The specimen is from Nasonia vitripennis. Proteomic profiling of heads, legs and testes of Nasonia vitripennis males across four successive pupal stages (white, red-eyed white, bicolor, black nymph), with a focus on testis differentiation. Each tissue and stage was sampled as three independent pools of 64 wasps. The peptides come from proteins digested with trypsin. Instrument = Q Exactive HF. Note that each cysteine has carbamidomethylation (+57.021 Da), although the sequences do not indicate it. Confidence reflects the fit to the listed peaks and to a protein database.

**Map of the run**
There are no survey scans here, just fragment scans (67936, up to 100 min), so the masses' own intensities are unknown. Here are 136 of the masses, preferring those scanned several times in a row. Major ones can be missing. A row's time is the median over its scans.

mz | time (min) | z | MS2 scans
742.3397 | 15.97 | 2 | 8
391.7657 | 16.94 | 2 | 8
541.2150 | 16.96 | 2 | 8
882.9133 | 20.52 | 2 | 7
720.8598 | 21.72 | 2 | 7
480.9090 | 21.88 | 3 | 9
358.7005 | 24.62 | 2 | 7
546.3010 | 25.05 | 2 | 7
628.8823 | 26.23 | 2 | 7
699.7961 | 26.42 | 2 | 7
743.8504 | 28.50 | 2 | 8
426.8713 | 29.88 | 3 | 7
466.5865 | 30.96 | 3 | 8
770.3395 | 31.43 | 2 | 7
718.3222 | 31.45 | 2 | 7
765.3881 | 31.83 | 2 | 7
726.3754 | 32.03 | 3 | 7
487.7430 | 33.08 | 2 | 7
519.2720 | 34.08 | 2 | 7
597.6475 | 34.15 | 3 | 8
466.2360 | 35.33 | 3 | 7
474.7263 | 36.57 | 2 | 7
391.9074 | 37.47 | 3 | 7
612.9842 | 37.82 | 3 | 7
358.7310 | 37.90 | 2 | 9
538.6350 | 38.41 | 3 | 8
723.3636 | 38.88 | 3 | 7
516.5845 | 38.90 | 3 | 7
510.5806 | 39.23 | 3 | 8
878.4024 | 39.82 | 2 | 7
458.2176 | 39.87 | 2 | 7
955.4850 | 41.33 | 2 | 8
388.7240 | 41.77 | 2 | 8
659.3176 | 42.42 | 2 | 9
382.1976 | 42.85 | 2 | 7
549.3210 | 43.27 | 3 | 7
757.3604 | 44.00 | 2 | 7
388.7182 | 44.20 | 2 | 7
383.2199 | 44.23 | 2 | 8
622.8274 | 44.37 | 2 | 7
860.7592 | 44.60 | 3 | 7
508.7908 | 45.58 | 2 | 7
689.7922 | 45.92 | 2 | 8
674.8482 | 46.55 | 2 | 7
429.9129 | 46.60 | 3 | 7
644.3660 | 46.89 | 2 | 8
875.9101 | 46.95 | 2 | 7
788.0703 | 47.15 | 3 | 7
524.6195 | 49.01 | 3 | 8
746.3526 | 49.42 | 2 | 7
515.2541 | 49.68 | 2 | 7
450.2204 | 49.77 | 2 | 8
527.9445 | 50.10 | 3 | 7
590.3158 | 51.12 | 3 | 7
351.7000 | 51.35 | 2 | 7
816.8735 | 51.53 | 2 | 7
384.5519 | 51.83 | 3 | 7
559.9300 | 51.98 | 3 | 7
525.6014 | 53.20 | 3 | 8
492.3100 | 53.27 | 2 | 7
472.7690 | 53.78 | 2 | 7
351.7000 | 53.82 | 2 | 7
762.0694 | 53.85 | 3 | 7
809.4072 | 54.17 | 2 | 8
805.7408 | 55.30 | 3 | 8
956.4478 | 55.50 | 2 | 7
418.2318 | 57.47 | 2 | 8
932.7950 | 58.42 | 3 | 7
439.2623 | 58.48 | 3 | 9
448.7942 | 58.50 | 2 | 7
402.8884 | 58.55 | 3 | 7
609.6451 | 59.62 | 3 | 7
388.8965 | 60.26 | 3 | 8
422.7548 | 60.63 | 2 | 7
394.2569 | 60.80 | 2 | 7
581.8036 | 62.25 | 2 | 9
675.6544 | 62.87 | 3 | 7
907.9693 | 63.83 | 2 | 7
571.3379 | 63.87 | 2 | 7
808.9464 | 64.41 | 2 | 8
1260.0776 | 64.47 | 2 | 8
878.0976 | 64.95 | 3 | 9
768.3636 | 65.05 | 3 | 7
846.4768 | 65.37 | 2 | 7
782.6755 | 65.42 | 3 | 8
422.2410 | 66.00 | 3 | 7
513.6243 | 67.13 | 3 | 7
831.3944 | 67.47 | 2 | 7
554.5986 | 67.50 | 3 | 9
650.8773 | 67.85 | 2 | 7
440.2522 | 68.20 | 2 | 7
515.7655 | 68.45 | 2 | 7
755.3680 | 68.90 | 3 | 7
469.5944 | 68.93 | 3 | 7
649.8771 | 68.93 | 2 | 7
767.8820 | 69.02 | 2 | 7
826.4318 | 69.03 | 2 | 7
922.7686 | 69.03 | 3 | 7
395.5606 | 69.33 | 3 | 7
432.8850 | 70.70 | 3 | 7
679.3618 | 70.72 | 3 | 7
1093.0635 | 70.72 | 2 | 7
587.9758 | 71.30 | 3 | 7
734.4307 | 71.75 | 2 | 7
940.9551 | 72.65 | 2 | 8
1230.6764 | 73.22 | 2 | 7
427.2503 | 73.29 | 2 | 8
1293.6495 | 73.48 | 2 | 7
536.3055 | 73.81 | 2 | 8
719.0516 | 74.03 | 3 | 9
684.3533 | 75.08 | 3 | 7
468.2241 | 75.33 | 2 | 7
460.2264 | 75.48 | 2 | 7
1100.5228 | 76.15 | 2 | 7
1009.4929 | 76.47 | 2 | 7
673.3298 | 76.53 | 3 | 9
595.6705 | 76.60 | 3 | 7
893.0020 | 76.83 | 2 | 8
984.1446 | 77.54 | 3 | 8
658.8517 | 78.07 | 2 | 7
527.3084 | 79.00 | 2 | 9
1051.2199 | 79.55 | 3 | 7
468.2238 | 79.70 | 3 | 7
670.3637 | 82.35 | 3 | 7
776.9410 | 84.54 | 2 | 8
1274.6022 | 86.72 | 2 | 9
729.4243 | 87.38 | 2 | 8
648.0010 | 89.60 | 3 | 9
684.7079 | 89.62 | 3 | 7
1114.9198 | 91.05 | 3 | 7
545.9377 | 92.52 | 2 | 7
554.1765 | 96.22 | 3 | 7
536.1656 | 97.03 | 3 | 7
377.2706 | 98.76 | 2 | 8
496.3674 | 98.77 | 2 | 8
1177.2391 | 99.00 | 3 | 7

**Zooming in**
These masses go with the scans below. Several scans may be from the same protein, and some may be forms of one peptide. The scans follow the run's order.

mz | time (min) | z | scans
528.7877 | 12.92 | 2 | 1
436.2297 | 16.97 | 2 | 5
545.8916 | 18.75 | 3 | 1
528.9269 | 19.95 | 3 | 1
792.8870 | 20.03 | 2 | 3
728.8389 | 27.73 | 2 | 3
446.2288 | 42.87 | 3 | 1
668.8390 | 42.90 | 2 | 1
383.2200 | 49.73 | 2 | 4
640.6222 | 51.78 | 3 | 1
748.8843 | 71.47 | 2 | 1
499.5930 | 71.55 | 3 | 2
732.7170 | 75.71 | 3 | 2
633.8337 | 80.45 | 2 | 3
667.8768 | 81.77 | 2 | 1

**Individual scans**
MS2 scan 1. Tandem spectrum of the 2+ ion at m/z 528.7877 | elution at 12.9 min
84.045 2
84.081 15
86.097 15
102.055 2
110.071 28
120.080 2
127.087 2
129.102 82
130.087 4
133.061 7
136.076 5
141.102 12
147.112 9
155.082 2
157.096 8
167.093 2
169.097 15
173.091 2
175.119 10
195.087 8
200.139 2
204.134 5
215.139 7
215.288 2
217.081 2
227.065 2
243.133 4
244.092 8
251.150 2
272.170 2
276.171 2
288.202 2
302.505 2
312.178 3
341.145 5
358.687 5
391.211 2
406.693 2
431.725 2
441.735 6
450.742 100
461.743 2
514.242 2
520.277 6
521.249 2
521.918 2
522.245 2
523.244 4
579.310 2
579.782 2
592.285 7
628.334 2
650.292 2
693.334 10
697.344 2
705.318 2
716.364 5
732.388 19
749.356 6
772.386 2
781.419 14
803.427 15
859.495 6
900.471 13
Matched peaks: 84.045 Imm-E-H2O, 84.081 Imm-K-NH3, 102.055 Imm-E, 129.102 a2, 130.087 y1-NH3, 141.102 internal PA-CO, 147.112 y1, 157.096 b2, 169.097 internal PA, 204.134 y2, 244.092 internal AGD, 341.145 internal PAGD, 441.735 y9-H2O 2+, 450.742 y9 2+, 520.277 parent-NH3 2+, 732.388 y7, 803.427 y8, 900.471 y9
Possible identities: {"GVPAGDVEKGK": 0.99}
Source protein: Cytochrome c domain-containing protein (100118315, A0A7M7GB81)

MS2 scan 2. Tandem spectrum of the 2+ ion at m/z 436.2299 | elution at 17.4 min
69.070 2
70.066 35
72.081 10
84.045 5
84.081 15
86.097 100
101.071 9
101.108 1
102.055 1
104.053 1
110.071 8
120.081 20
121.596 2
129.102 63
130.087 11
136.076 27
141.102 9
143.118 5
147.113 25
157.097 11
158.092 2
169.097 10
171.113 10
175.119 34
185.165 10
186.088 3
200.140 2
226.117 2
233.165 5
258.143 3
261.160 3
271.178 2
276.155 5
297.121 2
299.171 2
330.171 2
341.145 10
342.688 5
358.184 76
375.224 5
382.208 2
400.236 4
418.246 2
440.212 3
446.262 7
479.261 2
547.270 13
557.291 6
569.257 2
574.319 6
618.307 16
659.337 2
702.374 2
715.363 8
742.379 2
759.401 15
Relative to scan 1, this peptide measures about 185.12 Da lighter. Shared peaks include scan 1's b2 and y1. Shifted by that mass, divided by the ion's charge: scan 1's y7 to 547.270 (y5 here), y8 to 618.307 (y6 here), y9 to 715.363 (y7 here), y9 2+ to 358.184 (y7 2+ here).
Matched peaks: 70.066 Imm-P, 72.081 Imm-V, 84.045 Imm-E-H2O, 84.081 Imm-K-NH3, 101.108 Imm-K, 102.055 Imm-E, 129.102 a2, 130.087 y1-NH3, 141.102 internal PA-CO, 147.113 y1, 157.097 b2, 169.097 internal PA, 226.117 internal PAG, 258.143 y2-H2O, 276.155 y2, 341.145 internal PAGD, 358.184 y7 2+, 375.224 y3, 382.208 b5, 440.212 internal PAGDV, 547.270 y5, 569.257 internal PAGDVE, 618.307 y6, 715.363 y7
Possible identities: {"GVPAGDVEK": 0.99}
Source protein: Cytochrome c domain-containing protein (100118315, A0A7M7GB81)
Apparently also in the isolation window: IGQQGLEK [z=2] - 171.113 b2, 299.171 b3, 446.262 y4, 574.319 y5, 702.374 y6, 759.401 y7

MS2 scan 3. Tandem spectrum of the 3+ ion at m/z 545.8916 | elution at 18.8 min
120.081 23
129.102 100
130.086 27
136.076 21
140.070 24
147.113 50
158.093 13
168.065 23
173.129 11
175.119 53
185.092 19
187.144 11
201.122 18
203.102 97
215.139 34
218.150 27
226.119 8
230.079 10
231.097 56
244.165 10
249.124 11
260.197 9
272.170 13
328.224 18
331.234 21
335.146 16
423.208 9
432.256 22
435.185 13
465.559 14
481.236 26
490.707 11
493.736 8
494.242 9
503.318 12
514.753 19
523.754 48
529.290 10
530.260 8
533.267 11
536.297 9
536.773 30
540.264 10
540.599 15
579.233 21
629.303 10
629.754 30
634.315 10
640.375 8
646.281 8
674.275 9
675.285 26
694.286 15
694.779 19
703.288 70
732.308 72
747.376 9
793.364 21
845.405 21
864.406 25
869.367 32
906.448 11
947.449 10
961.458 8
Matched peaks: 120.081 Imm-F, 158.093 y1-NH3, 175.119 y1, 203.102 a2, 231.097 b2, 335.146 y2, 435.185 y7 2+, 490.707 y8-NH3 2+, 579.233 y9 2+, 629.754 y10 2+, 675.285 y5, 694.286 y11-H2O 2+, 694.779 y11-NH3 2+, 703.288 y11 2+, 732.308 y6, 869.367 y7
Possible identities: {"TEFTCQHGPNECR": 0.99}
Source protein: Gamma-interferon inducible lysosomal thiol reductase (100117923, A0A7M7LLQ4)

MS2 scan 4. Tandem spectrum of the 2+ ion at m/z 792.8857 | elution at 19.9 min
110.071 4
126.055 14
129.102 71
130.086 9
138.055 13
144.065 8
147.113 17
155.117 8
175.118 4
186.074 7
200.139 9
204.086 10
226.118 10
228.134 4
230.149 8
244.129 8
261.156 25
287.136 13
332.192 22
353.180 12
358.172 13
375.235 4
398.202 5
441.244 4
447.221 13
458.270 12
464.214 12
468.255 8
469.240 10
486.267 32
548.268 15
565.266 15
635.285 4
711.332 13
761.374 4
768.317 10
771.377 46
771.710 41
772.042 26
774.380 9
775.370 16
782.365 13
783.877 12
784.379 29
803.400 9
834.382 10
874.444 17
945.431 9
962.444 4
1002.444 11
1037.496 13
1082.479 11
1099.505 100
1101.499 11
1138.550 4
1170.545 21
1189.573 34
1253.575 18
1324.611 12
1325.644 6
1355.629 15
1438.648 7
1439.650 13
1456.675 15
Matched peaks: 129.102 y1-H2O, 130.086 y1-NH3, 147.113 y1, 226.118 internal APG, 230.149 b2, 244.129 y2-NH3, 261.156 y2, 287.136 internal TGQ, 332.192 y3, 358.172 internal TGQA, 398.202 b4-NH3, 447.221 y4, 458.270 a5, 464.214 y8-H2O 2+, 468.255 b5-H2O, 469.240 b5-NH3, 486.267 b5, 548.268 y5, 711.332 y6, 782.365 y7, 783.877 parent-H2O 2+, 784.379 parent-NH3 2+, 803.400 b8, 874.444 b9, 945.431 y8, 1002.444 y9, 1037.496 b10, 1082.479 y10-NH3, 1099.505 y10, 1138.550 b11, 1170.545 y11, 1253.575 b12, 1324.611 b13, 1355.629 y13, 1438.648 b14, 1439.650 y14-NH3, 1456.675 y14
Possible identities: {"KTGQAPGYAYTDANK": 0.99}
Source protein: Cytochrome c domain-containing protein (100118315, A0A7M7GB81)

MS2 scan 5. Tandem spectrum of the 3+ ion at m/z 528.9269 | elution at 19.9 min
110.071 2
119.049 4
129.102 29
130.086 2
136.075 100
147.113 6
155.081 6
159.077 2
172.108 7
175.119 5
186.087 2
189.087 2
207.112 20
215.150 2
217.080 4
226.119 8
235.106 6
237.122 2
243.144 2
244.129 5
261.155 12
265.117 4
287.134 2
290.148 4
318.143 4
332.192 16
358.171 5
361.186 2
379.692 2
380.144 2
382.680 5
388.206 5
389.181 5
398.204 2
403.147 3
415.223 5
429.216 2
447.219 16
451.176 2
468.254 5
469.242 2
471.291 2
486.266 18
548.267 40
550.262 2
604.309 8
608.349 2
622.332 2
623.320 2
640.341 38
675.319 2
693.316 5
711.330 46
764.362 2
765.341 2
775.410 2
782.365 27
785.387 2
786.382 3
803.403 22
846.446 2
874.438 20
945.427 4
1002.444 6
The same neutral mass as scan 4, at another charge and at about the same time. Shared peaks include that scan's y2, y3, y4, y5, y6, y7, y8 and y9.
Matched peaks: 129.102 y1-H2O, 130.086 y1-NH3, 136.075 Imm-Y, 147.113 y1, 155.081 internal PG, 159.077 internal TG, 186.087 internal GQ, 189.087 internal TD-CO, 207.112 internal YA-CO, 217.080 internal TD, 226.119 internal APG, 235.106 internal YA, 237.122 internal YT-CO, 243.144 y2-H2O, 244.129 y2-NH3, 261.155 y2, 265.117 internal YT, 287.134 internal TGQ, 318.143 internal PGY, 332.192 y3, 358.171 internal TGQA, 380.144 internal YTD, 382.680 y7-H2O 2+, 389.181 internal APGY, 398.204 b4-NH3, 447.219 y4, 468.254 b5-H2O, 469.242 b5-NH3, 486.266 b5, 548.267 y5, 622.332 b7-H2O, 640.341 b7, 693.316 y6-H2O, 711.330 y6, 764.362 y7-H2O, 765.341 y7-NH3, 775.410 a8, 782.365 y7, 785.387 b8-H2O, 786.382 b8-NH3, 803.403 b8, 846.446 a9, 874.438 b9, 945.427 y8, 1002.444 y9
Possible identities: {"KTGQAPGYAYTDANK": 0.99}
Source protein: Cytochrome c domain-containing protein (100118315, A0A7M7GB81)

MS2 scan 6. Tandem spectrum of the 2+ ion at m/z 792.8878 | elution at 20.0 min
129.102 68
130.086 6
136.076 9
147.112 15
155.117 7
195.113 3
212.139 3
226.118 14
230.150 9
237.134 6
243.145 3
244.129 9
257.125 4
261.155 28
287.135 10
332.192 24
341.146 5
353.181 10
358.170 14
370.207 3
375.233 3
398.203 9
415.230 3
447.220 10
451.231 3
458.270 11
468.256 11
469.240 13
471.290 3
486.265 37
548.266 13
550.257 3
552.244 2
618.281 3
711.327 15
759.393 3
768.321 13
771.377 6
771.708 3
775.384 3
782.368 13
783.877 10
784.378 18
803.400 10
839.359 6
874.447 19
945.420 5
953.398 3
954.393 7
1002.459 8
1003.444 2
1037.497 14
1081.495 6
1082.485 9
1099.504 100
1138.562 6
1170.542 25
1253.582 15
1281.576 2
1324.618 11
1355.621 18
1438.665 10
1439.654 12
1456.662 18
The same neutral mass as scan 5, in a different charge state and at about the same time. The peaks in common include scan 5's y2, y3, y4, y5, y6, y7, y8 and y9.
Matched peaks: 129.102 y1-H2O, 130.086 y1-NH3, 136.076 Imm-Y, 147.112 y1, 212.139 b2-H2O, 226.118 internal APG, 230.150 b2, 243.145 y2-H2O, 244.129 y2-NH3, 257.125 internal GQA, 261.155 y2, 287.135 internal TGQ, 332.192 y3, 358.170 internal TGQA, 398.203 b4-NH3, 415.230 b4, 447.220 y4, 458.270 a5, 468.256 b5-H2O, 469.240 b5-NH3, 486.265 b5, 548.266 y5, 550.257 y10 2+, 552.244 internal PGYAY, 618.281 b12-H2O 2+, 711.327 y6, 782.368 y7, 783.877 parent-H2O 2+, 784.378 parent-NH3 2+, 803.400 b8, 874.447 b9, 945.420 y8, 1002.459 y9, 1037.497 b10, 1081.495 y10-H2O, 1082.485 y10-NH3, 1099.504 y10, 1138.562 b11, 1170.542 y11, 1253.582 b12, 1281.576 y12-NH3, 1324.618 b13, 1355.621 y13, 1438.665 b14, 1439.654 y14-NH3, 1456.662 y14
Possible identities: {"KTGQAPGYAYTDANK": 0.99}
Source protein: Cytochrome c domain-containing protein (100118315, A0A7M7GB81)

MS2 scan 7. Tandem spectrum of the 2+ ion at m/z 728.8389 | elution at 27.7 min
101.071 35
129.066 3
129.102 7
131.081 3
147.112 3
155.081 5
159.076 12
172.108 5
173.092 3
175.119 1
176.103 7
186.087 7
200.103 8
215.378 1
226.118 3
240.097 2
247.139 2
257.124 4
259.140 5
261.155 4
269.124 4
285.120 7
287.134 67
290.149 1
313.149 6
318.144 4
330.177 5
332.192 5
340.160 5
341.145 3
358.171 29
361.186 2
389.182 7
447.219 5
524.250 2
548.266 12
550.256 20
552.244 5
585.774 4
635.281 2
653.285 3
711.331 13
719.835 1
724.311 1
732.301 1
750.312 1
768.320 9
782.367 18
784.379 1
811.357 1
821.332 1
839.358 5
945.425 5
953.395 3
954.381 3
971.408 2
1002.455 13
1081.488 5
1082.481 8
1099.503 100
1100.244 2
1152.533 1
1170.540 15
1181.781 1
Against scan 4, this peptide measures about 128.09 Da lighter. Recurring here: that scan's y4, y5, y6, y7, y8, y9, y10 and y11. Shifted by that mass: that scan's b5 to 358.171 (b4 here).
Matched peaks: 101.071 Imm-Q, 129.102 y1-H2O, 131.081 a2, 147.112 y1, 155.081 internal PG, 159.076 b2, 172.108 internal QA-CO, 186.087 internal GQ, 200.103 internal QA, 226.118 internal APG, 257.124 internal GQA, 259.140 a3, 261.155 y2, 269.124 b3-H2O, 287.134 b3, 318.144 internal PGY, 330.177 a4, 332.192 y3, 340.160 b4-H2O, 341.145 b4-NH3, 358.171 b4, 389.182 internal APGY, 447.219 y4, 548.266 y5, 550.256 y10 2+, 552.244 internal PGYAY, 585.774 y11 2+, 711.331 y6, 719.835 parent-H2O 2+, 782.367 y7, 945.425 y8, 1002.455 y9, 1081.488 y10-H2O, 1082.481 y10-NH3, 1099.503 y10, 1152.533 y11-H2O, 1170.540 y11
Possible identities: {"TGQAPGYAYTDANK": 0.99}
Source protein: Cytochrome c domain-containing protein (100118315, A0A7M7GB81)

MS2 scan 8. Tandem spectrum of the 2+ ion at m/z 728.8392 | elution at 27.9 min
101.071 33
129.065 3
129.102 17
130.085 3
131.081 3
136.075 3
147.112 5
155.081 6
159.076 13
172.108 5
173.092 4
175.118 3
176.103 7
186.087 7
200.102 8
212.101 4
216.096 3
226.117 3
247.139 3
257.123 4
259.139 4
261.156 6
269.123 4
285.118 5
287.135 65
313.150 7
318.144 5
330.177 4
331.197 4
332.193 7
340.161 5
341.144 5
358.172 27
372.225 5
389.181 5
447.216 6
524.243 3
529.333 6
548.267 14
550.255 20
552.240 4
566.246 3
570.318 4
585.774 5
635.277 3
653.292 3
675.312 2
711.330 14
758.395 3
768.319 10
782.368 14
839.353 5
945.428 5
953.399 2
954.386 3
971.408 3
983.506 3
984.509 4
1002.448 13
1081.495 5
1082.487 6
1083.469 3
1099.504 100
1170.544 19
Same precursor as scan 7 and at about the same time. The peaks in common include scan 7's y6, y7, y8, y9, y10, y10 2+, y11 and y11 2+.
Matched peaks: 101.071 Imm-Q, 129.102 y1-H2O, 130.085 y1-NH3, 131.081 a2, 136.075 Imm-Y, 147.112 y1, 155.081 internal PG, 159.076 b2, 172.108 internal QA-CO, 186.087 internal GQ, 200.102 internal QA, 226.117 internal APG, 257.123 internal GQA, 259.139 a3, 261.156 y2, 269.123 b3-H2O, 287.135 b3, 318.144 internal PGY, 330.177 a4, 332.193 y3, 340.161 b4-H2O, 341.144 b4-NH3, 358.172 b4, 389.181 internal APGY, 447.216 y4, 548.267 y5, 550.255 y10 2+, 552.240 internal PGYAY, 585.774 y11 2+, 653.292 internal PGYAYT, 675.312 b7, 711.330 y6, 782.368 y7, 945.428 y8, 1002.448 y9, 1081.495 y10-H2O, 1082.487 y10-NH3, 1099.504 y10, 1170.544 y11
Possible identities: {"TGQAPGYAYTDANK": 0.99}
Source protein: Cytochrome c domain-containing protein (100118315, A0A7M7GB81)

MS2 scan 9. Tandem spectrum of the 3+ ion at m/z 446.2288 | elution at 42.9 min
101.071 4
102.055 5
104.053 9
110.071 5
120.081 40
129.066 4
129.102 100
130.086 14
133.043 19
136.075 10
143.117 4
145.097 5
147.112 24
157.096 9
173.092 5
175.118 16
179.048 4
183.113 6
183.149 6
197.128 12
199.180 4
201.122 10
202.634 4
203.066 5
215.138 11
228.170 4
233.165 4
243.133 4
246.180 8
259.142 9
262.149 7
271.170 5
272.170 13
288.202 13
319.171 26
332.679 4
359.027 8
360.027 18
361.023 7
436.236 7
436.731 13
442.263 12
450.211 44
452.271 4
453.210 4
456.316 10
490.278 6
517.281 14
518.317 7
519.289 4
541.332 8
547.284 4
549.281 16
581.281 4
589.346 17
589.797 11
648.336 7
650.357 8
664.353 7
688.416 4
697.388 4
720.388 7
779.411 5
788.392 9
Matched peaks: 104.053 Imm-M, 133.043 Imm-C(cam), 175.118 y1, 228.170 b2, 262.149 y2, 271.170 b5 2+, 319.171 y3, 442.263 b4, 450.211 y4, 541.332 b5, 549.281 y5, 788.392 b7
Possible identities: {"KVDVVSCVMGSR": 0.99}
Source protein: Gamma-interferon inducible lysosomal thiol reductase (100117923, A0A7M7LLQ4)

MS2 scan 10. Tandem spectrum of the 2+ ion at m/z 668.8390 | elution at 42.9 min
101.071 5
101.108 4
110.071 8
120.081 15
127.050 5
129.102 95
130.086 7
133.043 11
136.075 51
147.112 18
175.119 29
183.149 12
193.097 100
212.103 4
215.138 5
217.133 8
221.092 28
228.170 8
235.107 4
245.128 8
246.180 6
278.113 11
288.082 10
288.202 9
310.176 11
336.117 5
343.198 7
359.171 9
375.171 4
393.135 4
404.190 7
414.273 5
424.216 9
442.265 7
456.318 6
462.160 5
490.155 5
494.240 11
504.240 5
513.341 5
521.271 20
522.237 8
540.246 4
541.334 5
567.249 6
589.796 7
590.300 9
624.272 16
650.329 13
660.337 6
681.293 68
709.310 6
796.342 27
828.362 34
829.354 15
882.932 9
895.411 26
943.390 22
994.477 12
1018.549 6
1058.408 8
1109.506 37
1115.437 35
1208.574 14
Same neutral mass as scan 9, at another charge and at about the same time. The peaks in common include that scan's b2, b4, b5 and y1.
Matched peaks: 101.108 a1, 133.043 Imm-C(cam), 175.119 y1, 228.170 b2, 343.198 b3, 414.273 a4, 442.265 b4, 513.341 a5, 541.334 b5, 709.310 y6, 796.342 y7, 895.411 y8, 994.477 y9, 1109.506 y10, 1208.574 y11
Possible identities: {"KVDVVSCVMGSR": 0.99}
Source protein: Gamma-interferon inducible lysosomal thiol reductase (100117923, A0A7M7LLQ4)
Apparently also in the isolation window: GYGDDFGGYNDR [z=2] - 221.092 b2, 278.113 b3, 404.190 y3, 567.249 y4, 624.272 y5, 681.293 y6, 828.362 y7, 943.390 y8, 1115.437 y10

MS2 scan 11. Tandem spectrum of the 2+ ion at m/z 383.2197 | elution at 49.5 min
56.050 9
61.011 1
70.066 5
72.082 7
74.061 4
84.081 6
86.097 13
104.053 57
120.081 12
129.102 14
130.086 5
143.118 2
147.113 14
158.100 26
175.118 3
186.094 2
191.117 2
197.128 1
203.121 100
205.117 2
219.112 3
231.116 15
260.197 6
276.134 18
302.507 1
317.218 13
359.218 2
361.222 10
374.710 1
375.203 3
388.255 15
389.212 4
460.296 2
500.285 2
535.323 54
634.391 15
Matched peaks: 72.082 Imm-V, 84.081 Imm-K-NH3, 86.097 Imm-L/I, 104.053 Imm-M, 120.081 Imm-F, 129.102 y1-H2O, 130.086 y1-NH3, 147.113 y1, 191.117 internal FA-CO, 203.121 a2, 219.112 internal FA, 231.116 b2, 260.197 y2, 276.134 internal FAG, 317.218 y3, 374.710 parent-NH3 2+, 375.203 internal VFAG, 388.255 y4, 535.323 y5, 634.391 y6
Possible identities: {"MVFAGLK": 0.99}
Source protein: Cytochrome c domain-containing protein (100118315, A0A7M7GB81)

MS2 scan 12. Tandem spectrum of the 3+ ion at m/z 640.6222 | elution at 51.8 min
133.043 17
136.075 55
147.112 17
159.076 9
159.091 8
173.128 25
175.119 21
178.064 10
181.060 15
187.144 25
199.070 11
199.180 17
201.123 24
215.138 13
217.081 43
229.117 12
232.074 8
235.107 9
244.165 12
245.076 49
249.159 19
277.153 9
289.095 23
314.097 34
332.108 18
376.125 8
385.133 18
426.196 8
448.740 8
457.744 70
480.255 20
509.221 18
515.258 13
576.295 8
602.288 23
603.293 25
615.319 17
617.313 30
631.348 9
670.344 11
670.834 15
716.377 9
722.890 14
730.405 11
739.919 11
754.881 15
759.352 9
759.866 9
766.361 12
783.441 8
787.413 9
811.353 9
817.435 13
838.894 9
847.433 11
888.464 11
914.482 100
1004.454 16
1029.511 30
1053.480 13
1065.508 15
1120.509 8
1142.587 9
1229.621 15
Matched peaks: 133.043 Imm-C(cam), 159.076 internal SA, 173.128 internal SL-CO, 175.119 y1, 201.123 internal SL, 217.081 a2, 229.117 internal LD, 232.074 internal AC, 245.076 b2, 289.095 internal CQ, 314.097 b3-H2O, 332.108 b3, 376.125 internal CQS, 385.133 b4-H2O, 448.740 y8-H2O 2+, 457.744 y8 2+, 480.255 y4, 515.258 y9 2+, 615.319 y11 2+, 617.313 y5, 670.344 y12-H2O 2+, 670.834 y12-NH3 2+, 730.405 y6, 759.352 y13 2+, 817.435 y7, 914.482 y8, 1029.511 y9, 1142.587 y10, 1229.621 y11
Possible identities: {"DESACQSLDPSLHTGFR": 0.99}
Source protein: Tetraspanin (A0A7M7PXL6)

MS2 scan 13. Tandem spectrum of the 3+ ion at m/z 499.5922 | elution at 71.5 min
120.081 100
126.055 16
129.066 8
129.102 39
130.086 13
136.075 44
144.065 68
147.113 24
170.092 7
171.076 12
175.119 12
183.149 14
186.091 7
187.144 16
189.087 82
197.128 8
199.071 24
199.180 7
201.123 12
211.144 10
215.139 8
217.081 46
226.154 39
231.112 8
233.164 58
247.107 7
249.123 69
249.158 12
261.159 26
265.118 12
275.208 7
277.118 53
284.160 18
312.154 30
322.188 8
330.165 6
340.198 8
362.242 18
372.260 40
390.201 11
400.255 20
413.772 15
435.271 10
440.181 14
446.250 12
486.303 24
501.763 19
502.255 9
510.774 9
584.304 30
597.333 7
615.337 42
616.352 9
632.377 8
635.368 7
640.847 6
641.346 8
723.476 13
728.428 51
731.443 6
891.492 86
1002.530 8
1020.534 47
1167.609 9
Matched peaks: 120.081 Imm-F, 129.102 y1-H2O, 130.086 y1-NH3, 136.075 Imm-Y, 147.113 y1, 187.144 internal TL-CO, 189.087 a2, 197.128 internal TL-H2O, 199.071 b2-H2O, 215.139 internal TL, 217.081 b2, 226.154 internal PK, 233.164 internal LF-CO, 249.123 internal FE-CO, 261.159 internal LF, 275.208 y2, 277.118 internal FE, 312.154 b3-H2O, 330.165 b3, 340.198 internal NPK, 372.260 y3, 390.201 internal LFE, 440.181 internal FEY, 446.250 y7 2+, 486.303 y4, 501.763 y8-H2O 2+, 502.255 y8-NH3 2+, 510.774 y8 2+, 584.304 y9 2+, 597.333 y5-H2O, 640.847 y10 2+, 641.346 y10 2+ isotope, 728.428 y6, 891.492 y7, 1002.530 y8-H2O, 1020.534 y8, 1167.609 y9
Possible identities: {"DTLFEYLENPKK": 0.99}
Source protein: Cytochrome c domain-containing protein (100118315, A0A7M7GB81)

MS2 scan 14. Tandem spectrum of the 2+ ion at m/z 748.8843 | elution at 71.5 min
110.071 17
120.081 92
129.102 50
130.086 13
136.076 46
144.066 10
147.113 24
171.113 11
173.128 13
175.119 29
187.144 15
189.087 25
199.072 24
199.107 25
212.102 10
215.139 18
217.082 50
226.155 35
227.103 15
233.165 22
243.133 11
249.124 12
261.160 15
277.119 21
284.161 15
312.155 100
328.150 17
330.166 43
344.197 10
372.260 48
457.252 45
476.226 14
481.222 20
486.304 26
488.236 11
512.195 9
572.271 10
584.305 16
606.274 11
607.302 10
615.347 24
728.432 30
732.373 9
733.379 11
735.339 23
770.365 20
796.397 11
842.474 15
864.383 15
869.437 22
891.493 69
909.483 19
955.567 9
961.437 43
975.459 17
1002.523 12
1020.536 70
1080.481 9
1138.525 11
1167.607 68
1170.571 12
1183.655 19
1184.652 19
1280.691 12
The same neutral mass as scan 13, at another charge and at about the same time. Recurring here: scan 13's y1, y3, y4, y6, y7, y8, y9 and y9 2+.
Matched peaks: 120.081 Imm-F, 129.102 y1-H2O, 130.086 y1-NH3, 136.076 Imm-Y, 147.113 y1, 187.144 internal TL-CO, 189.087 a2, 199.072 b2-H2O, 212.102 internal NP, 215.139 internal TL, 217.082 b2, 226.155 internal PK, 233.165 internal LF-CO, 243.133 internal LE, 249.124 internal FE-CO, 261.160 internal LF, 277.119 internal FE, 312.155 b3-H2O, 330.166 b3, 372.260 y3, 486.304 y4, 584.305 y9 2+, 606.274 b5, 615.347 y5, 728.432 y6, 891.493 y7, 1002.523 y8-H2O, 1020.536 y8, 1167.607 y9, 1280.691 y10
Possible identities: {"DTLFEYLENPKK": 0.99}
Source protein: Cytochrome c domain-containing protein (100118315, A0A7M7GB81)
Apparently also in the isolation window: IM[Oxidation]YSHLVDYFPEYDGPQR [z=3] - 175.119 y1, 457.252 y4, 735.339 y6, 864.383 y7, 961.437 y8, 975.459 b8, 1138.525 b9

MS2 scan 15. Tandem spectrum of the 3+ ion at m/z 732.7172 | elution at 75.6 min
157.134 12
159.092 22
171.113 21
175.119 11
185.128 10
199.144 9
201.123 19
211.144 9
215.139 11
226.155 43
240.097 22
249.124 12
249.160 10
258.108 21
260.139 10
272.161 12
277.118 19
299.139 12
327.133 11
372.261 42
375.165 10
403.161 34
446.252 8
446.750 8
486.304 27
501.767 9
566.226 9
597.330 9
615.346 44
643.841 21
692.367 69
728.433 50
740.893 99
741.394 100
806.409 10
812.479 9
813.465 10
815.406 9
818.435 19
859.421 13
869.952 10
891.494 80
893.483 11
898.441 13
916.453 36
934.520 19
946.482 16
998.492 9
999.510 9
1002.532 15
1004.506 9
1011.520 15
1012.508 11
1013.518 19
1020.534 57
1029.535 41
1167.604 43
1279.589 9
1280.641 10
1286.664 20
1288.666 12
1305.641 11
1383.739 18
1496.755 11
Relative to scan 13, this peptide measures about 699.38 Da heavier. The peaks in common include that scan's y3, y4, y6, y7, y7 2+, y8 and y9. Moved by the same mass: that scan's b2 to 916.453 (b8 here), b3 to 1029.535 (b9 here).
Matched peaks: 159.092 Imm-W, 171.113 b2, 215.139 internal IT, 226.155 internal PK, 249.124 internal FE-CO, 272.161 b3, 277.118 internal FE, 372.261 y3, 446.252 y7 2+, 446.750 y7 2+ isotope, 486.304 y4, 501.767 y8-H2O 2+, 597.330 y5-H2O, 615.346 y5, 728.433 y6, 815.406 b7, 869.952 y14 2+, 891.494 y7, 898.441 b8-H2O, 916.453 b8, 1002.532 y8-H2O, 1004.506 y16-H2O 2+, 1011.520 b9-H2O, 1012.508 b9-NH3, 1013.518 y16 2+, 1020.534 y8, 1029.535 b9, 1167.604 y9, 1305.641 b11, 1496.755 y12
Possible identities: {"GITWNKDTLFEYLENPKK": 0.99}
Source protein: Cytochrome c domain-containing protein (100118315, A0A7M7GB81)

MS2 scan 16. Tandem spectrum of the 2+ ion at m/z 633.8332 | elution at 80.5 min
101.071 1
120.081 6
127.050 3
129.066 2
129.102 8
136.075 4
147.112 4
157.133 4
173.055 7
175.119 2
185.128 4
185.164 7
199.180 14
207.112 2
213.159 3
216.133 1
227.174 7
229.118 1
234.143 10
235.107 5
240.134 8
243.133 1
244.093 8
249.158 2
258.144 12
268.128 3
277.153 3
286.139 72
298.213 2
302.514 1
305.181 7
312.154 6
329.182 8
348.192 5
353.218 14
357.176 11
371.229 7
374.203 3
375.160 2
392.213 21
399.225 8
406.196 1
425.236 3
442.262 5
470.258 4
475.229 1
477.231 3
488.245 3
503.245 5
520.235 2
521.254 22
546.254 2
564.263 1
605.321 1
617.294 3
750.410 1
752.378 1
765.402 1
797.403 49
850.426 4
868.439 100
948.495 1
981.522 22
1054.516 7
Matched peaks: 129.102 y1-H2O, 136.075 Imm-Y, 147.112 y1, 157.133 internal IA-CO, 173.055 b2, 185.128 internal IA, 199.180 internal LI-CO, 207.112 internal AY-CO, 216.133 y2-H2O, 227.174 internal LI, 229.118 internal DL, 234.143 y2, 235.107 internal AY, 243.133 internal IE, 249.158 internal YI-CO, 258.144 a3, 268.128 b3-H2O, 277.153 internal YI, 286.139 b3, 298.213 internal LIA, 305.181 y3, 348.192 internal IAY, 371.229 a4, 374.203 y4-H2O, 392.213 y4, 399.225 b4, 406.196 internal YIE, 442.262 a5, 470.258 b5, 477.231 internal AYIE, 503.245 y5-H2O, 521.254 y5, 605.321 y11 2+, 797.403 y7, 850.426 y8-H2O, 868.439 y8, 981.522 y9
Possible identities: {"GDLIAYIESASK": 0.99}
Source protein: Cytochrome c domain-containing protein (100118315, A0A7M7GB81)

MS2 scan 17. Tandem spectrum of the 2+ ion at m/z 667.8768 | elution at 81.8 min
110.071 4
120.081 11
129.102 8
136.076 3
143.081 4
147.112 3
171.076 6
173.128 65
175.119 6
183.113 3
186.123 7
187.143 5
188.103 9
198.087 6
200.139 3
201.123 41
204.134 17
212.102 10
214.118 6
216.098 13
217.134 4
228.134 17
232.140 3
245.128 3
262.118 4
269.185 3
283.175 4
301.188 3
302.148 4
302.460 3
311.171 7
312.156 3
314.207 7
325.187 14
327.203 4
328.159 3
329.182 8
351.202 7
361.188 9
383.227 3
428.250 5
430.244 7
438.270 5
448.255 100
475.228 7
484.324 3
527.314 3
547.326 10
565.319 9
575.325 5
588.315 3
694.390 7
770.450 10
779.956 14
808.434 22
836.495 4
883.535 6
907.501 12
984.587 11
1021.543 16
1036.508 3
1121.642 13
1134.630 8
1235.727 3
Matched peaks: 120.081 Imm-F, 129.102 y1-H2O, 147.112 y1, 173.128 a2, 183.113 b2-H2O, 186.123 y2-H2O, 200.139 internal IN-CO, 201.123 b2, 204.134 y2, 214.118 internal NV, 217.134 internal PF-CO, 228.134 internal IN, 245.128 internal PF, 262.118 internal NF, 302.148 internal PFG, 314.207 b3, 327.203 internal INV, 328.159 internal NVN, 351.202 y3, 361.188 internal VNF, 428.250 b4, 430.244 y4-H2O, 448.255 y4, 475.228 internal NVNF, 527.314 b5, 547.326 y5, 694.390 y6, 808.434 y7, 907.501 y8, 1021.543 y9, 1134.630 y10
Possible identities: {"SIINVNFVPFGK": 0.99}
Source protein: Gamma-interferon inducible lysosomal thiol reductase (100117923, A0A7M7LLQ4)
Apparently also in the isolation window: NTLLPNILHTIGQTPLVR [z=3] - 175.119 y1, 216.098 b2, 329.182 b3, 484.324 y4, 770.450 y7, 883.535 y8, 984.587 y9, 1121.642 y10

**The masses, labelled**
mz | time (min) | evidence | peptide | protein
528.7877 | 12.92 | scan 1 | GVPAGDVEKGK | Cytochrome c domain-containing protein (A0A7M7GB81)
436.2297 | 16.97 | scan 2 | GVPAGDVEK | Cytochrome c domain-containing protein (A0A7M7GB81)
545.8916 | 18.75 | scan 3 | TEFTCQHGPNECR | Gamma-interferon inducible lysosomal thiol reductase (A0A7M7LLQ4)
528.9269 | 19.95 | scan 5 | KTGQAPGYAYTDANK | Cytochrome c domain-containing protein (A0A7M7GB81)
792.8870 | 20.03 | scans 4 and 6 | KTGQAPGYAYTDANK | Cytochrome c domain-containing protein (A0A7M7GB81)
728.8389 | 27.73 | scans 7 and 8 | TGQAPGYAYTDANK | Cytochrome c domain-containing protein (A0A7M7GB81)
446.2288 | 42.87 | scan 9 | KVDVVSCVMGSR | Gamma-interferon inducible lysosomal thiol reductase (A0A7M7LLQ4)
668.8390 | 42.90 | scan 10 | KVDVVSCVMGSR | Gamma-interferon inducible lysosomal thiol reductase (A0A7M7LLQ4)
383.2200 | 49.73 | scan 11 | MVFAGLK | Cytochrome c domain-containing protein (A0A7M7GB81)
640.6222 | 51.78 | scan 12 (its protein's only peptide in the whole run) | DESACQSLDPSLHTGFR | Tetraspanin (A0A7M7PXL6) (rests on one peptide)
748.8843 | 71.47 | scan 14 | DTLFEYLENPKK | Cytochrome c domain-containing protein (A0A7M7GB81)
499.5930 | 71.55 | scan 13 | DTLFEYLENPKK | Cytochrome c domain-containing protein (A0A7M7GB81)
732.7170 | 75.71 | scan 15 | GITWNKDTLFEYLENPKK | Cytochrome c domain-containing protein (A0A7M7GB81)
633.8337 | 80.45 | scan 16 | GDLIAYIESASK | Cytochrome c domain-containing protein (A0A7M7GB81)
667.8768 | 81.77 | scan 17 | SIINVNFVPFGK | Gamma-interferon inducible lysosomal thiol reductase (A0A7M7LLQ4)

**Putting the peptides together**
- Scans 1, 2, 4, 5, 6, 7, 8, 11, 13, 14, 15 and 16: 8 peptides of Cytochrome c domain-containing protein (100118315, A0A7M7GB81). These scans cover residues 2-12, 44-58, 61-78, 85-91 and 97-108 of its 108 residues.
- Scans 3, 9, 10 and 17: 3 peptides of Gamma-interferon inducible lysosomal thiol reductase (100117923, A0A7M7LLQ4). These scans cover residues 56-67, 79-91 and 117-128 of its 218 residues.